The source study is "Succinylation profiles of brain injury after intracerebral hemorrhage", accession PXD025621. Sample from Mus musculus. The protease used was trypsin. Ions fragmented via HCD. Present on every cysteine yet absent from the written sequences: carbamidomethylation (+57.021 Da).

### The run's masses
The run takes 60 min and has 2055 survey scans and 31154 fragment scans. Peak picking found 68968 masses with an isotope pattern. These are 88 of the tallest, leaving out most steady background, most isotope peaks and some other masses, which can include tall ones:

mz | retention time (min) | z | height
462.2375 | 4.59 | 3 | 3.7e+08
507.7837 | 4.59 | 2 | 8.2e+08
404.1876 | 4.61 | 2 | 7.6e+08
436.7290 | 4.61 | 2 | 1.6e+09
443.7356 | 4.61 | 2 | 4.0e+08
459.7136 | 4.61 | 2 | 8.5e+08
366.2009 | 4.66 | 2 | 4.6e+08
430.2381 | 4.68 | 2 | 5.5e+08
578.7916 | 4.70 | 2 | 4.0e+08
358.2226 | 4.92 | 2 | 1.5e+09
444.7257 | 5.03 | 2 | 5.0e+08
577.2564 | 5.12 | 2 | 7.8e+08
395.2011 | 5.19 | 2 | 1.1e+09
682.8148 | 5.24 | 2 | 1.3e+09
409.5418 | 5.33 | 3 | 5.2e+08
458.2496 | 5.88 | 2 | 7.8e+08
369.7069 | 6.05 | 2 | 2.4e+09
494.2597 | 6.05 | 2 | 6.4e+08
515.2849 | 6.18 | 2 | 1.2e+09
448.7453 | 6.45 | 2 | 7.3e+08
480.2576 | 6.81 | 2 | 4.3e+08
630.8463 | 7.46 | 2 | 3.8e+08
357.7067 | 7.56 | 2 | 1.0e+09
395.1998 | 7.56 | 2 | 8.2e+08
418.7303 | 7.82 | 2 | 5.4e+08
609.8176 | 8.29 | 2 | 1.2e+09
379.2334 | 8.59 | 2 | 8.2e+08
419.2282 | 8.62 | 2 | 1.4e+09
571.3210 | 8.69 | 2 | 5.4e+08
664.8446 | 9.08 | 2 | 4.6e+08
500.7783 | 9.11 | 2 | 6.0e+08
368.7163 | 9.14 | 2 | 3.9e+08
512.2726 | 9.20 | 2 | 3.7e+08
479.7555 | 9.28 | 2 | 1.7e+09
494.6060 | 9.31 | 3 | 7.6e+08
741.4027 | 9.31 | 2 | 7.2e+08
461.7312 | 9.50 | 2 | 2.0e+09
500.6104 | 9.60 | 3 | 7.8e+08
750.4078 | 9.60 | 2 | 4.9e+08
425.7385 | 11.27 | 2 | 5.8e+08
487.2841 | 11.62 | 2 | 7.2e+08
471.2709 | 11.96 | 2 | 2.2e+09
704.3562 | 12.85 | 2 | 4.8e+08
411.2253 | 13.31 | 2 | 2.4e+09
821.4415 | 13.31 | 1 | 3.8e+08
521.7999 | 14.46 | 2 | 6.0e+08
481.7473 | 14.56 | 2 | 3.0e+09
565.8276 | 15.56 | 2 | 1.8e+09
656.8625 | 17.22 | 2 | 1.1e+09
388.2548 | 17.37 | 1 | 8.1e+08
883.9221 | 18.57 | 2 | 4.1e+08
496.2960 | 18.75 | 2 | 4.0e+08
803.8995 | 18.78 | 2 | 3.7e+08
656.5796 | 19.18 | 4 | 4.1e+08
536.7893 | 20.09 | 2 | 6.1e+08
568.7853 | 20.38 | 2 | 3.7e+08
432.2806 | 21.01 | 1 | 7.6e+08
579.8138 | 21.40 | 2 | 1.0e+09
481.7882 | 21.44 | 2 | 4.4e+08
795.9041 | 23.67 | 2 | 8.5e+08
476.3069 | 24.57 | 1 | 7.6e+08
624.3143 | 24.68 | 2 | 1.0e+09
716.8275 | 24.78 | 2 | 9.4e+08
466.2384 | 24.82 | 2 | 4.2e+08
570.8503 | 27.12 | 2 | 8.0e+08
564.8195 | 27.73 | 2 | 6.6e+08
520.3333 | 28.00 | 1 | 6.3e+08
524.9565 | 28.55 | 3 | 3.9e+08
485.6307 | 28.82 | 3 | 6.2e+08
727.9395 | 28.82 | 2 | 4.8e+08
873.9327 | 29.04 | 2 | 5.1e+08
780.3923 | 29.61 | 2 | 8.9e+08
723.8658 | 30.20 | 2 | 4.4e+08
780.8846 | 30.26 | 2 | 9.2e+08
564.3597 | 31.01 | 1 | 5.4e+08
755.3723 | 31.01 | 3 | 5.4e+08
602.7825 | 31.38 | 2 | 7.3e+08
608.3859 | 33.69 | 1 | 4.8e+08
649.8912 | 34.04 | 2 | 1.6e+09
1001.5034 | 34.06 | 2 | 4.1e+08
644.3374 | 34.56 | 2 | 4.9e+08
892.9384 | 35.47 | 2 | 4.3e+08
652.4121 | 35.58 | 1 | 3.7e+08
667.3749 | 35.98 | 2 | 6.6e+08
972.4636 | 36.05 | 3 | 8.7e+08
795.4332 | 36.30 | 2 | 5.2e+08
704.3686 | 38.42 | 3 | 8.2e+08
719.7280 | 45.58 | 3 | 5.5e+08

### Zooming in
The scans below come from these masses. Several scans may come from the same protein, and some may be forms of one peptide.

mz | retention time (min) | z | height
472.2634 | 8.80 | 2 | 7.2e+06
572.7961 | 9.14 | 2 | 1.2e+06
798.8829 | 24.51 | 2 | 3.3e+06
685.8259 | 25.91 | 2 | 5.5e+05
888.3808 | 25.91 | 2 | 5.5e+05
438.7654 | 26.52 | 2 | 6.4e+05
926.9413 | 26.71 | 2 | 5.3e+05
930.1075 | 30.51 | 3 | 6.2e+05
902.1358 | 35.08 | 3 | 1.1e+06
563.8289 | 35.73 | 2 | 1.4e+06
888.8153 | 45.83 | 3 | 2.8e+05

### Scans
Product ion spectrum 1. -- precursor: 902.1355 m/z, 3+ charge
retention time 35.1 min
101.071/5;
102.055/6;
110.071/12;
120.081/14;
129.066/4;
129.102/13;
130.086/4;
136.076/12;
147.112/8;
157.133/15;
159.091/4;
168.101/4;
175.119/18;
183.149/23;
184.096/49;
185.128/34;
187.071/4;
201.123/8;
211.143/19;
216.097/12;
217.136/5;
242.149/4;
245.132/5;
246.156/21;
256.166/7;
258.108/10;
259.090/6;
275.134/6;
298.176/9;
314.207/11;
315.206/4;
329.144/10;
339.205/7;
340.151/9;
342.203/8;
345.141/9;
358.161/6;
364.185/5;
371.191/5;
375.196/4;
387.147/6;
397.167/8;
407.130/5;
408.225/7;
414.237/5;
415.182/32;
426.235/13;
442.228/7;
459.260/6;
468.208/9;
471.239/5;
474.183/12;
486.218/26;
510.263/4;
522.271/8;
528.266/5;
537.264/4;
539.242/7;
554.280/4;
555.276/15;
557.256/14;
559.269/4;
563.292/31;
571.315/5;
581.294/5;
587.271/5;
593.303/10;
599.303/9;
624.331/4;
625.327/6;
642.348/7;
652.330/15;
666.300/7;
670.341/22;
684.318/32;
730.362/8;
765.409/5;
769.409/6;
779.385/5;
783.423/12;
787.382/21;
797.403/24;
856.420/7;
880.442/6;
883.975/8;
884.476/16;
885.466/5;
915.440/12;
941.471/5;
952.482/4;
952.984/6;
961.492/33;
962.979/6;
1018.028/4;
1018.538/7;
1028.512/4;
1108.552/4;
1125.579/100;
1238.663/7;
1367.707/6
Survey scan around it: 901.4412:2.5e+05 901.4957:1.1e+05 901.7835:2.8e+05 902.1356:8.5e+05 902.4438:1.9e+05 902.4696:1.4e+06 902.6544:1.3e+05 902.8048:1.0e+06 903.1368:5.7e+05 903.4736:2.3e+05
Top candidate: IAAGEK[Succinyl]IPLSQEEIPLQGHAFEAR
Chance of being right: 99%
Alternatives: n/a
Protein: Methylcrotonoyl-CoA carboxylase subunit alpha, mitochondrial (Mccc1, Q99MR8)
Ion assignments: 101.071 (imm Q); 102.055 (imm E); 110.071 (imm H); 120.081 (imm F); 129.066 (int(AG)); 157.133 (a2+); 175.119 (y1+); 183.149 (int(IP-CO)); 185.128 (b2+); 187.071 (int(GE)); 201.123 (int(LS)); 211.143 (int(IP)); 216.097 (int(SQ)); 242.149 (int(LQ)); 246.156 (y2+); 256.166 (b3+); 258.108 (int(QE)); 259.090 (int(EE)); 298.176 (int(PLS)); 314.207 (int(K[Succinyl]I-CO)); 329.144 (int(AAGE)); 340.151 (int(EK[Succinyl]-H2O)); 342.203 (int(K[Succinyl]I)); 345.141 (int(SQE)); 358.161 (int(EK[Succinyl])); 375.196 (y3+); 387.147 (int(QEE)); 414.237 (a5+); 415.182 (int(GEK[Succinyl])); 426.235 (int(PLSQ)); 442.228 (b5+); 474.183 (int(SQEE)); 486.218 (int(AGEK[Succinyl])); 522.271 (y4+); 528.266 (int(GEK[Succinyl]I)); 554.280 (y10-H2O++); 555.276 (int(PLSQE)); 563.292 (y10++); 593.303 (y5+); 642.348 (a6+); 652.330 (b6-H2O+); 670.341 (b6+); 684.318 (int(PLSQEE)); 730.362 (y6+); 765.409 (b7-H2O+); 783.423 (b7+); 787.382 (y7+); 856.420 (y15++); 915.440 (y8+); 952.482 (y17-H2O++); 952.984 (y17-NH3++); 961.492 (y17++); 1018.028 (y18++); 1018.538 (y18++ iso1); 1028.512 (y9+); 1108.552 (y10-NH3+); 1125.579 (y10+); 1238.663 (y11+); 1367.707 (y12+)

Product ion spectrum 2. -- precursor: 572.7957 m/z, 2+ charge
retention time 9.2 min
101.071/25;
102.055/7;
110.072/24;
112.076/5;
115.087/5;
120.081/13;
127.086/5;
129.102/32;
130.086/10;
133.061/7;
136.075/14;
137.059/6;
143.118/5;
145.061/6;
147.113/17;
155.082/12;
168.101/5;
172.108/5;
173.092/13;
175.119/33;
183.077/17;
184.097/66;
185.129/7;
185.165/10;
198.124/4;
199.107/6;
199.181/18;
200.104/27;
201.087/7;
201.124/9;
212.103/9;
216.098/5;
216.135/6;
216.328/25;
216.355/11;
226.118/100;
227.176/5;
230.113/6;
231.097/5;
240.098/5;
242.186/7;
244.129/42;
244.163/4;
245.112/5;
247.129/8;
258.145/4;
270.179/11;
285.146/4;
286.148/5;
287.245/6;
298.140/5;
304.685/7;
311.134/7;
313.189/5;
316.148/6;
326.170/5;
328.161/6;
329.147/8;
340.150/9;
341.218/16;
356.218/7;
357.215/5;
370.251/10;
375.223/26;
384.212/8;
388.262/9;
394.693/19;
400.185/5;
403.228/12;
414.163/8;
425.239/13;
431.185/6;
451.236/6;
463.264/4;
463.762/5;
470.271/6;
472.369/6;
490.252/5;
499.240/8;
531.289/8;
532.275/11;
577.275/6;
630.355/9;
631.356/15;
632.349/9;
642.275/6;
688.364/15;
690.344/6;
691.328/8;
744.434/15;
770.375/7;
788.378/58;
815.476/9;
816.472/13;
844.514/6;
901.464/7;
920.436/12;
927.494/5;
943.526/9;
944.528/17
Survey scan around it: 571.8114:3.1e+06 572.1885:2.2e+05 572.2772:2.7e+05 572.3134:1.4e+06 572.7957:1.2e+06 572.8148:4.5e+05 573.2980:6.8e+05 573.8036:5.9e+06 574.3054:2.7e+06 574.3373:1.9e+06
Top candidate: GSVLPNSDK[Succinyl]K
Chance of being right: 99%
Alternatives: n/a
Protein: Sterol carrier protein 2 (Scp2, P32020)
Ion assignments: 129.102 (y1-H2O+); 130.086 (y1-NH3+); 145.061 (b2+); 147.113 (y1+); 216.135 (a3+); 226.118 (b3-H2O+); 244.129 (b3+); 357.215 (b4+); 375.223 (y2+); 394.693 (y6++); 414.163 (int(PNSD)); 451.236 (y7++); 490.252 (y3+); 642.275 (int(PNSDK[Succinyl])); 691.328 (y5+); 770.375 (b8+); 788.378 (y6+); 901.464 (y7+)

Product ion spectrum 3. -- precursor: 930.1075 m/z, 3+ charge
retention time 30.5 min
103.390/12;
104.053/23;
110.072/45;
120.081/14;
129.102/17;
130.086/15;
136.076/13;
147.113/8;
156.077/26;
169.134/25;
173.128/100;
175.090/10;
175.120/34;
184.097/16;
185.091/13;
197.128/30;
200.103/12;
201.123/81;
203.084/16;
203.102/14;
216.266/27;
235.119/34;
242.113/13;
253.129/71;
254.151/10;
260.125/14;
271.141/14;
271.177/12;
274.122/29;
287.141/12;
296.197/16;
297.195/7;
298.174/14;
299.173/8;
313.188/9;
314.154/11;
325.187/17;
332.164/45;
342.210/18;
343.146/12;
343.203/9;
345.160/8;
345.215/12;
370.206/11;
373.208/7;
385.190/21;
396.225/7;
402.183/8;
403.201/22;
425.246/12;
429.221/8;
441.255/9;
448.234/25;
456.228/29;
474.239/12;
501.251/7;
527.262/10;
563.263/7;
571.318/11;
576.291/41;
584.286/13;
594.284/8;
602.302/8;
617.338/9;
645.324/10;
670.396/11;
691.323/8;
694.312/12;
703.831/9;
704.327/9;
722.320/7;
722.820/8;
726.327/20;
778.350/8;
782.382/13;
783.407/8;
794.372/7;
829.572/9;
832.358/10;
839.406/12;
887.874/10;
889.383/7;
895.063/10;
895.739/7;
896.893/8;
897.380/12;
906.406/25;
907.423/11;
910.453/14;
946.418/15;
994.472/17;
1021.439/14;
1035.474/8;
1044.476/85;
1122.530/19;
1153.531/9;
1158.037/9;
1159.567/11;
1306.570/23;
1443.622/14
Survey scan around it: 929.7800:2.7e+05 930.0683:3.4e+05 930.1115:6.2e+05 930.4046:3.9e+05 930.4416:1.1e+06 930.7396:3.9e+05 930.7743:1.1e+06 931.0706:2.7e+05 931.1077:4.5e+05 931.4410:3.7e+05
Top candidate: SIMAAAGVPVVEGYHGK[Succinyl]DQSDQCLR
Chance of being right: 99%
Alternatives: n/a
Protein: Methylcrotonoyl-CoA carboxylase subunit alpha, mitochondrial (Mccc1, Q99MR8)
Ion assignments: 104.053 (imm M); 110.072 (imm H); 136.076 (imm Y); 169.134 (int(VP-CO)); 173.128 (a2+); 175.090 (int(MA-CO)); 175.120 (y1+); 197.128 (int(VP)); 200.103 (int(AAG)); 201.123 (b2+); 203.084 (int(MA)); 254.151 (int(GVP)); 271.141 (int(AAAG)); 271.177 (y2-NH3+); 274.122 (int(CL)); 296.197 (int(VPV)); 299.173 (int(AAGV)); 314.154 (b3-H2O+); 325.187 (int(AGVP)); 332.164 (b3+); 345.160 (int(MAAA)); 385.190 (b4-H2O+); 402.183 (int(QCL)); 403.201 (b4+); 448.234 (y3+); 456.228 (b5-H2O+); 474.239 (b5+); 527.262 (b6-H2O+); 576.291 (y4+); 584.286 (b7-H2O+); 602.302 (b7+); 645.324 (int(PVVEGY)); 691.323 (y5+); 722.320 (y11++); 722.820 (y11++ iso1); 778.350 (y6+); 832.358 (y13++); 887.874 (y14-H2O++); 889.383 (y7-NH3+); 896.893 (y14++); 906.406 (y7+); 946.418 (y15++); 1021.439 (y8+); 1035.474 (y17-H2O++); 1044.476 (y17++); 1122.530 (y19++); 1158.037 (y20++); 1306.570 (y10+); 1443.622 (y11+)

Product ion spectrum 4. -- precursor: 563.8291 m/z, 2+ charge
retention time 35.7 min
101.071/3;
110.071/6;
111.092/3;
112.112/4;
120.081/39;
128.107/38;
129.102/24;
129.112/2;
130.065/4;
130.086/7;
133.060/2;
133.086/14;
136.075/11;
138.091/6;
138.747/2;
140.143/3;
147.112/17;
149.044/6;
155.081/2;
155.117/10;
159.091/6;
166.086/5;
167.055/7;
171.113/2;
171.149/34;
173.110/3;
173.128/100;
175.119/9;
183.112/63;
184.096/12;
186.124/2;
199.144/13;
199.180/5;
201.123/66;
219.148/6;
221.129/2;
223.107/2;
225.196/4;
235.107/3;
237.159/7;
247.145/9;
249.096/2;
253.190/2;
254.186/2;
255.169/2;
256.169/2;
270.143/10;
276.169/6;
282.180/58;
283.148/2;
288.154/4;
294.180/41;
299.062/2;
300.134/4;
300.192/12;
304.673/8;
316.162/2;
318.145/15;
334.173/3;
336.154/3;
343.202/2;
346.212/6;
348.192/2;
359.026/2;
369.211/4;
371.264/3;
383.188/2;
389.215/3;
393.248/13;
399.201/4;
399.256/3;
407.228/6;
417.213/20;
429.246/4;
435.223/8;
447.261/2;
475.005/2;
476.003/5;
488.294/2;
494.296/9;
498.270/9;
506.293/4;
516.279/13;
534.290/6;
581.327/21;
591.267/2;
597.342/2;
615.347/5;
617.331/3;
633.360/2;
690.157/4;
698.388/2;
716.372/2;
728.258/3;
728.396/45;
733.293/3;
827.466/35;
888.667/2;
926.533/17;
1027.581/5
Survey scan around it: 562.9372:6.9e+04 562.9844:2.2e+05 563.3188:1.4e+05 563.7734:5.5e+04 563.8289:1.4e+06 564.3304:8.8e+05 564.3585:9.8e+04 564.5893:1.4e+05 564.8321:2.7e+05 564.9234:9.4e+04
Top candidate: VTVVFSTVFK
Chance of being right: 99%
Alternatives: n/a
Protein: Actin-related protein 2/3 complex subunit 2 (Arpc2, Q9CVB6)
Ion assignments: 120.081 (imm F); 129.102 (y1-H2O+); 130.086 (y1-NH3+); 147.112 (y1+); 171.149 (int(VV-CO)); 173.128 (a2+); 183.112 (b2-H2O+); 199.144 (int(VV)); 201.123 (b2+); 219.148 (int(VF-CO)); 235.107 (int(FS)); 247.145 (int(VF)); 270.143 (int(STV-H2O)); 276.169 (y2-H2O+); 282.180 (b3-H2O+); 288.154 (int(STV)); 294.180 (y2+); 300.192 (b3+); 318.145 (int(FST-H2O)); 334.173 (int(VFS)); 336.154 (int(FST)); 346.212 (int(VVF)); 348.192 (int(TVF)); 371.264 (a4+); 393.248 (y3+); 399.256 (b4+); 435.223 (int(VFST)); 447.261 (int(TVVF)); 494.296 (y4+); 581.327 (y5+); 615.347 (b6-H2O+); 633.360 (b6+); 728.396 (y6+); 827.466 (y7+); 926.533 (y8+); 1027.581 (y9+)

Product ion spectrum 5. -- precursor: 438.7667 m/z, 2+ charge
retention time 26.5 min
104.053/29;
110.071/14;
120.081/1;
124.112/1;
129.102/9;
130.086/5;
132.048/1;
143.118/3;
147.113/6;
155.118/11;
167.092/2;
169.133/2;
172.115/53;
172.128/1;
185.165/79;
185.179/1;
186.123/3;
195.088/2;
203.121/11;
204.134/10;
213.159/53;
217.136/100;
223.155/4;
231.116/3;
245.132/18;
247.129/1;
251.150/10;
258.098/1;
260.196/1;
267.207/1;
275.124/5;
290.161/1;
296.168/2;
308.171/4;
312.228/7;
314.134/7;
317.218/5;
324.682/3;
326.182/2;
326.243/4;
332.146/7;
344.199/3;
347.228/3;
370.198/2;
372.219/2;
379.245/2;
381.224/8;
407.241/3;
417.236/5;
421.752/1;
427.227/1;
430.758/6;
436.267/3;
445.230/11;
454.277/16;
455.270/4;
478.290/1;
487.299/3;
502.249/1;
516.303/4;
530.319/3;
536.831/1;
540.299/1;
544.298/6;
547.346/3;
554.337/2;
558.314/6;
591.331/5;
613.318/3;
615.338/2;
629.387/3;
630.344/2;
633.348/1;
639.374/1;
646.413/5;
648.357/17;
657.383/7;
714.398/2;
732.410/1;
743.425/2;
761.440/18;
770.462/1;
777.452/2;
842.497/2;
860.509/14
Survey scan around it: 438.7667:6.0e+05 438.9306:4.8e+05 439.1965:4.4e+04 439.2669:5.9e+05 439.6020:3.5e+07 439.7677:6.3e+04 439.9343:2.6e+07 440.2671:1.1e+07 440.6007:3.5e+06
Top candidate: VMVSISLK
Chance of being right: 80%
Alternatives: n/a
Protein: Actin-related protein 2/3 complex subunit 2 (Arpc2, Q9CVB6), if the peptide is right
Ion assignments: 104.053 (imm M); 129.102 (y1-H2O+); 130.086 (y1-NH3+); 147.113 (y1+); 203.121 (a2+); 231.116 (b2+); 260.196 (y2+); 347.228 (y3+); 530.319 (y5-NH3+); 547.346 (y5+); 629.387 (y6-NH3+); 646.413 (y6+); 777.452 (y7+)

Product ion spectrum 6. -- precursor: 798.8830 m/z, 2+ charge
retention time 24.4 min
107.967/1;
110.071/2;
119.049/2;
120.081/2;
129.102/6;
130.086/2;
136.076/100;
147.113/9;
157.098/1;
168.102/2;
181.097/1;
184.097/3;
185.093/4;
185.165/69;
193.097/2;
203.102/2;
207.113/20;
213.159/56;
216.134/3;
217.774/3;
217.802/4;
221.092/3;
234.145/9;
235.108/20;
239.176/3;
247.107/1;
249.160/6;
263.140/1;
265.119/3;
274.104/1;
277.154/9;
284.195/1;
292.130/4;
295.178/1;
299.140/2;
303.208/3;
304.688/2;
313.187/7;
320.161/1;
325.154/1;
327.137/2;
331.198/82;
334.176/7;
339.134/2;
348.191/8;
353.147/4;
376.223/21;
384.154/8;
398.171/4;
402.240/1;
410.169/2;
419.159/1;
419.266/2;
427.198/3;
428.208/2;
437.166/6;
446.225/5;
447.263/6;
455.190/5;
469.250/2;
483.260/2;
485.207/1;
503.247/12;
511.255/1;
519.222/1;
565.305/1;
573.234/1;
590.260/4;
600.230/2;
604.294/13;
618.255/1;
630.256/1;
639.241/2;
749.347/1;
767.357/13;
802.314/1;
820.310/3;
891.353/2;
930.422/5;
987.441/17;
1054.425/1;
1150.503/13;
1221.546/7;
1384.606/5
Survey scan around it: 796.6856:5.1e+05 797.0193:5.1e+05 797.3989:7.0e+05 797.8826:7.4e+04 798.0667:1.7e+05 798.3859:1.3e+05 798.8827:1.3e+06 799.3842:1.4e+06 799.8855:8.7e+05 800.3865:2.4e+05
Top candidate: VLYAYGYYTGDPSK
Chance of being right: 99%
Alternatives: n/a
Protein: Glutathione S-transferase 3, mitochondrial (Mgst3, Q9CPU4)
Ion assignments: 129.102 (y1-H2O+); 130.086 (y1-NH3+); 136.076 (imm Y); 147.113 (y1+); 157.098 (int(PS-CO)); 185.093 (int(PS)); 185.165 (a2+); 193.097 (int(YG-CO)); 207.113 (int(YA-CO)); 213.159 (b2+); 216.134 (y2-H2O+); 221.092 (int(YG)); 234.145 (y2+); 235.108 (int(YA)); 247.107 (int(YT-H2O)); 249.160 (int(LY-CO)); 265.119 (int(YT)); 274.104 (int(TGD)); 277.154 (int(LY)); 292.130 (int(AYG)); 313.187 (y3-H2O+); 331.198 (y3+); 348.191 (int(LYA)); 376.223 (b3+); 384.154 (int(YGY)); 398.171 (int(YAY)); 419.266 (a4+); 437.166 (int(YTGD)); 446.225 (y4+); 447.263 (b4+); 455.190 (int(YAYG)); 485.207 (int(GYYT)); 503.247 (y5+); 511.255 (int(LYAY)); 604.294 (y6+); 749.347 (y13++); 767.357 (y7+); 930.422 (y8+); 987.441 (y9+); 1150.503 (y10+); 1221.546 (y11+); 1384.606 (y12+)

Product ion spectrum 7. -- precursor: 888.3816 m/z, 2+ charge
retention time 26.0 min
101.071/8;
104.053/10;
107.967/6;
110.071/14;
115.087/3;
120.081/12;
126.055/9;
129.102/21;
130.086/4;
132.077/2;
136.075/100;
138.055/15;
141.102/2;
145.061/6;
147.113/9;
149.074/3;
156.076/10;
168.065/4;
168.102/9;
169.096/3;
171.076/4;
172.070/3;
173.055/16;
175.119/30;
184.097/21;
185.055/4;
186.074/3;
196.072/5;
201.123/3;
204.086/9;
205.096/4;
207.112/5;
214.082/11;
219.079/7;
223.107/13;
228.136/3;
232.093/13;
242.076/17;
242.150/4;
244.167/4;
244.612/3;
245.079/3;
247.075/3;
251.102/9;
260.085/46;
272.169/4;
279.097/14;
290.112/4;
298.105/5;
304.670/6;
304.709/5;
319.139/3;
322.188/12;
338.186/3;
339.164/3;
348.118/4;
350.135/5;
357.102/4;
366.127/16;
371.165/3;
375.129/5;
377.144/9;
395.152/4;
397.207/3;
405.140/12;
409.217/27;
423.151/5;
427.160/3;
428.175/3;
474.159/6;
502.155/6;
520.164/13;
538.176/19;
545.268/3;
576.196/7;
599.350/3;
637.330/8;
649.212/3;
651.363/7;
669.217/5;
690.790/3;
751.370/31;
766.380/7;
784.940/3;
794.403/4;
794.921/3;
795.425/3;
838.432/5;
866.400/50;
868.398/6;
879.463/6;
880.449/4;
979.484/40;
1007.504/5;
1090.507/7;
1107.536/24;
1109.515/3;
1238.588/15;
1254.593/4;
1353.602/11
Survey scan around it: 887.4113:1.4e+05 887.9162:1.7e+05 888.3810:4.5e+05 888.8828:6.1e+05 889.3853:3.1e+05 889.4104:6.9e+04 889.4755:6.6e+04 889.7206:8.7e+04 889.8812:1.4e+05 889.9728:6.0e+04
Top candidate: DGSYDMQIDNK[Succinyl]SFR
Chance of being right: 99%
Alternatives: n/a
Protein: Methylcrotonoyl-CoA carboxylase subunit alpha, mitochondrial (Mccc1, Q99MR8)
Ion assignments: 101.071 (imm Q); 104.053 (imm M); 120.081 (imm F); 136.075 (imm Y); 145.061 (a2+); 173.055 (b2+); 175.119 (y1+); 219.079 (int(DM-CO)); 223.107 (int(SY-CO)); 232.093 (a3+); 242.076 (b3-H2O+); 242.150 (int(QI)); 247.075 (int(DM)); 251.102 (int(SY)); 260.085 (b3+); 279.097 (int(YD)); 322.188 (y2+); 348.118 (int(SYD-H2O)); 366.127 (int(SYD)); 375.129 (int(DMQ)); 405.140 (b4-H2O+); 409.217 (y3+); 423.151 (b4+); 520.164 (b5-H2O+); 538.176 (b5+); 545.268 (y8-H2O++); 637.330 (y4+); 669.217 (b6+); 751.370 (y5+); 866.400 (y6+); 979.484 (y7+); 1090.507 (y8-NH3+); 1107.536 (y8+); 1238.588 (y9+); 1353.602 (y10+)

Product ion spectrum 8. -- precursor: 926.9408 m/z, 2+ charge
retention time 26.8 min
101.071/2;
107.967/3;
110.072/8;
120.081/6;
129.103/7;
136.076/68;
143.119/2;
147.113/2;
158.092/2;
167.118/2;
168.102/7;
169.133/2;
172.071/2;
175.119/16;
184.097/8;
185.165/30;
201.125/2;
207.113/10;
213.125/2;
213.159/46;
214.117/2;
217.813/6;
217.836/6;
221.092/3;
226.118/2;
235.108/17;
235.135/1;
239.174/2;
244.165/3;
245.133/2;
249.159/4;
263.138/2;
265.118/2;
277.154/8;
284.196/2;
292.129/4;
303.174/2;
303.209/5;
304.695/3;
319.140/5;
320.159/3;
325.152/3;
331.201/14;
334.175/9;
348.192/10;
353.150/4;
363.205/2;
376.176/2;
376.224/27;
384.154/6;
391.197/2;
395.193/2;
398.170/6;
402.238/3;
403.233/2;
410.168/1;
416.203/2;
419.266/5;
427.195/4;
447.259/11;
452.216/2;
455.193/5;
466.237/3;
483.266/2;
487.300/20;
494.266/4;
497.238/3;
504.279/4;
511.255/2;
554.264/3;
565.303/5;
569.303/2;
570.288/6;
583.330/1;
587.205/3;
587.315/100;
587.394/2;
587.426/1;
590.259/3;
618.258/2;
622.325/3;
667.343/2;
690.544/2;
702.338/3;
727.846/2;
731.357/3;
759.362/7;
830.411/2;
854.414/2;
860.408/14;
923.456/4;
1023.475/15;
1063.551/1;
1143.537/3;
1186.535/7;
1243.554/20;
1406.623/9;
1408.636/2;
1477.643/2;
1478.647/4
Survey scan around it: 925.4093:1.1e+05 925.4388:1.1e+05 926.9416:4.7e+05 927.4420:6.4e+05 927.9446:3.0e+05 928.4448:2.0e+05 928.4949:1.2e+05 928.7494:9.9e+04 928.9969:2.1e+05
Relative to scan 6, this peptide measures about 256.12 Da heavier. Shared peaks include scan 6's b2+, b3+ and b4+. Shifted by that mass: that scan's y1+ to 403.233 (y2+ here), y3+ to 587.315 (y4+ here), y4+ to 702.338 (y5+ here), y5+ to 759.362 (y6+ here), y6+ to 860.408 (y7+ here).
Top candidate: VLYAYGYYTGDPSK[Succinyl]R
Chance of being right: 99%
Alternatives: n/a
Protein: Glutathione S-transferase 3, mitochondrial (Mgst3, Q9CPU4)
Ion assignments: 136.076 (imm Y); 158.092 (y1-NH3+); 175.119 (y1+); 185.165 (a2+); 207.113 (int(YA-CO)); 213.159 (b2+); 221.092 (int(YG)); 235.108 (int(YA)); 249.159 (int(LY-CO)); 265.118 (int(YT)); 277.154 (int(LY)); 292.129 (int(AYG)); 348.192 (int(LYA)); 376.224 (b3+); 384.154 (int(YGY)); 398.170 (int(YAY)); 403.233 (y2+); 419.266 (a4+); 447.259 (b4+); 455.193 (int(YAYG)); 511.255 (int(LYAY)); 569.303 (y4-H2O+); 570.288 (y4-NH3+); 587.315 (y4+); 667.343 (b6+); 702.338 (y5+); 759.362 (y6+); 830.411 (b7+); 860.408 (y7+); 1023.475 (y8+); 1186.535 (y9+); 1243.554 (y10+); 1406.623 (y11+); 1477.643 (y12+)

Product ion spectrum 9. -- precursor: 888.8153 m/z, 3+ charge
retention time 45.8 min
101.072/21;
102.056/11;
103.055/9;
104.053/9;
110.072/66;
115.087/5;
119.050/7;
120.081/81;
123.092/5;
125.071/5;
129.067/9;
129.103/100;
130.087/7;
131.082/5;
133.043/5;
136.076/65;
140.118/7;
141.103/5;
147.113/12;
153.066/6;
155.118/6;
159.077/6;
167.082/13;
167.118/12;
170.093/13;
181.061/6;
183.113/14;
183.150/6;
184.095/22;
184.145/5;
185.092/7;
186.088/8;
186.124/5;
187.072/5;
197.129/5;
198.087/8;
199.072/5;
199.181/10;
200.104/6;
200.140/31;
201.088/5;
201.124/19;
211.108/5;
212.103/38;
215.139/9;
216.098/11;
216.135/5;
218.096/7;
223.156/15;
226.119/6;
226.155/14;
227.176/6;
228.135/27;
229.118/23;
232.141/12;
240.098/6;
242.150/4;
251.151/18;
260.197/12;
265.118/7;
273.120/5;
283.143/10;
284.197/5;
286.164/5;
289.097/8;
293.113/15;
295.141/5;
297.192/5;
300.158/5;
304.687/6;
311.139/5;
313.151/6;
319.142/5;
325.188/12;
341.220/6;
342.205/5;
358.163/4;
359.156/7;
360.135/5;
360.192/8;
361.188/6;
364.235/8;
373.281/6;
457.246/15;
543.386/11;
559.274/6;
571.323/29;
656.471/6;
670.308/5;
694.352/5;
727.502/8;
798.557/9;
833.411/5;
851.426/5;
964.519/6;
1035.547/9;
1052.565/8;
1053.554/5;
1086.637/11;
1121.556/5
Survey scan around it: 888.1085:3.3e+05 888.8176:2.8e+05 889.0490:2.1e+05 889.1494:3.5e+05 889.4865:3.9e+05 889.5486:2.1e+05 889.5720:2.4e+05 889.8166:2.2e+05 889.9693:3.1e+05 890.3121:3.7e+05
Top candidate: DLLPSHSTIAK[Succinyl]ESVCQAALGLILK
Chance of being right: 99%
Alternatives: n/a
Protein: Methylcrotonoyl-CoA carboxylase subunit alpha, mitochondrial (Mccc1, Q99MR8)
Ion assignments: 101.072 (imm Q); 102.056 (imm E); 110.072 (imm H); 129.103 (y1-H2O+); 130.087 (y1-NH3+); 133.043 (imm C(cam)); 147.113 (y1+); 201.124 (a2+); 211.108 (b2-H2O+); 229.118 (b2+); 260.197 (y2+); 342.205 (b3+); 373.281 (y3+); 543.386 (y5+); 656.471 (y6+); 727.502 (y7+); 833.411 (b8-H2O+); 851.426 (b8+); 964.519 (b9+); 1035.547 (b10+); 1086.637 (y10+)

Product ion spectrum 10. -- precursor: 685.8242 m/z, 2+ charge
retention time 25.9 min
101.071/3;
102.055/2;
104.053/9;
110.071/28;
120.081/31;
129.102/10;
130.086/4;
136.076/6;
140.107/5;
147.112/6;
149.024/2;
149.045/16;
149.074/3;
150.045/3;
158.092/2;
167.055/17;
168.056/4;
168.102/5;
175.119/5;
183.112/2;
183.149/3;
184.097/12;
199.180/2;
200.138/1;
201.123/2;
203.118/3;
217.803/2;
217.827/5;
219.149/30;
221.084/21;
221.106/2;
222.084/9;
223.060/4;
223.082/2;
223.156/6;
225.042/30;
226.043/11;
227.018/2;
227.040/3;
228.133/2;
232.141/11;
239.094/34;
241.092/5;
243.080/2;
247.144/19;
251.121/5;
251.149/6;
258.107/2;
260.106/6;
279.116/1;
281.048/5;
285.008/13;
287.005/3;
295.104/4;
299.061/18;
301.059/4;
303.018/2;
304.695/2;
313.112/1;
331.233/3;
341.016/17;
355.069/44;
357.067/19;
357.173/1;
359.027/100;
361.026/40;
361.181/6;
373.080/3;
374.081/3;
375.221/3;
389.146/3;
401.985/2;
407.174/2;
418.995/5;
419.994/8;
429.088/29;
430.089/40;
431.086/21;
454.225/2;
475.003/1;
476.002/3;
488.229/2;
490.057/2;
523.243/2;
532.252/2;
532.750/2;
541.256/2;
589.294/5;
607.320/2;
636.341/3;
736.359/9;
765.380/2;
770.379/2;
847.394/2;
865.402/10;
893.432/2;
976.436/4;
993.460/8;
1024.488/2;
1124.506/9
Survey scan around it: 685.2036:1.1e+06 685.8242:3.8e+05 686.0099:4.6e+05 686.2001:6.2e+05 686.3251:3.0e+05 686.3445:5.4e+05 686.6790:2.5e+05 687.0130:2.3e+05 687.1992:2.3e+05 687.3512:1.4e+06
Top candidate: VFMQEFK[Succinyl]EGR
Chance of being right: 99%
Alternatives: n/a
Protein: Actin-related protein 2/3 complex subunit 2 (Arpc2, Q9CVB6)
Ion assignments: 101.071 (imm Q); 102.055 (imm E); 104.053 (imm M); 120.081 (imm F); 158.092 (y1-NH3+); 175.119 (y1+); 219.149 (a2+); 232.141 (y2+); 247.144 (b2+); 361.181 (y3+); 488.229 (b4-H2O+); 589.294 (y4+); 736.359 (y5+); 847.394 (y6-H2O+); 865.402 (y6+); 976.436 (y7-NH3+); 993.460 (y7+); 1124.506 (y8+)

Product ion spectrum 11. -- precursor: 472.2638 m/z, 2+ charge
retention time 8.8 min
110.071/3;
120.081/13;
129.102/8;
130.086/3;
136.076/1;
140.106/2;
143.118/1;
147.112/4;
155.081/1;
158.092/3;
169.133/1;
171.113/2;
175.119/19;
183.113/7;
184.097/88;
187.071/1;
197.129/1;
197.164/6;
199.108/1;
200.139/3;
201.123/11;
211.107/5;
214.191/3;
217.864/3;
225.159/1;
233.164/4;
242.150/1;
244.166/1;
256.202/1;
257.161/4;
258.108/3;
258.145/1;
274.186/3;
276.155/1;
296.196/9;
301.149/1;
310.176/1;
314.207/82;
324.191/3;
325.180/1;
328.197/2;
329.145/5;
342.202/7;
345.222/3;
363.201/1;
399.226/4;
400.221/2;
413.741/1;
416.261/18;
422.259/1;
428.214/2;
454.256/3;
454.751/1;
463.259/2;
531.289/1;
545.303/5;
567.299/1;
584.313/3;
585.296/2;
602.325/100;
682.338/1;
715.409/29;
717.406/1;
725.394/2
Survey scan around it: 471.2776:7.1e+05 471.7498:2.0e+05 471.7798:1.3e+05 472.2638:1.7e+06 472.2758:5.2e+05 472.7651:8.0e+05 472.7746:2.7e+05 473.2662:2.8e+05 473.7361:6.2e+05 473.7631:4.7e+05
Top candidate: K[Succinyl]LGEAAVR
Chance of being right: 99%
Alternatives: n/a
Protein: Methylcrotonoyl-CoA carboxylase subunit alpha, mitochondrial (Mccc1, Q99MR8)
Ion assignments: 143.118 (int(LG-CO)); 158.092 (y1-NH3+); 171.113 (int(LG)); 175.119 (y1+); 187.071 (int(GE)); 201.123 (a1+); 242.150 (int(AAV)); 257.161 (y2-NH3+); 258.108 (int(GEA)); 274.186 (y2+); 314.207 (a2+); 324.191 (b2-H2O+); 328.197 (y3-NH3+); 329.145 (int(GEAA)); 342.202 (b2+); 345.222 (y3+); 399.226 (b3+); 416.261 (y4+); 463.259 (precursor-H2O++); 545.303 (y5+); 584.313 (y6-H2O+); 585.296 (y6-NH3+); 602.325 (y6+); 715.409 (y7+)

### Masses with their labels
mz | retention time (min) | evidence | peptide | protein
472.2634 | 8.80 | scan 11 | K[Succinyl]LGEAAVR | Mccc1
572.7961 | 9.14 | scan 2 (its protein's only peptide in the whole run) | GSVLPNSDK[Succinyl]K | Scp2 (rests on one peptide)
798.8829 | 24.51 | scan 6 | VLYAYGYYTGDPSK | Mgst3
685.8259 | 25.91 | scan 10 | VFMQEFK[Succinyl]EGR | Arpc2
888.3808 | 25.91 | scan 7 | DGSYDMQIDNK[Succinyl]SFR | Mccc1
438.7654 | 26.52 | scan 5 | VMVSISLK (uncertain) | Arpc2, if the peptide is right
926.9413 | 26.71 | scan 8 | VLYAYGYYTGDPSK[Succinyl]R | Mgst3
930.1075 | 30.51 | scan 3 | SIMAAAGVPVVEGYHGK[Succinyl]DQSDQCLR | Mccc1
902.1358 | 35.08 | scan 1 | IAAGEK[Succinyl]IPLSQEEIPLQGHAFEAR | Mccc1
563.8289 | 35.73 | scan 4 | VTVVFSTVFK | Arpc2
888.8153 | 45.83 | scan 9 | DLLPSHSTIAK[Succinyl]ESVCQAALGLILK | Mccc1

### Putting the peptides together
- Scans 1, 3, 7, 9 and 11: 5 peptides of Methylcrotonoyl-CoA carboxylase subunit alpha, mitochondrial (Mccc1, Q99MR8). These scans cover residues 164-188, 297-304, 358-381, 491-514 and 567-580 of its 717 residues.
- Scans 4 and 10: 2 peptides of Actin-related protein 2/3 complex subunit 2 (Arpc2, Q9CVB6). These scans cover residues 161-170 and 180-189 of its 300 residues. Scan 5 may belong here too.
- Scans 6 and 8: 2 peptides of Glutathione S-transferase 3, mitochondrial (Mgst3, Q9CPU4). These scans cover residues 98-112 of its 153 residues.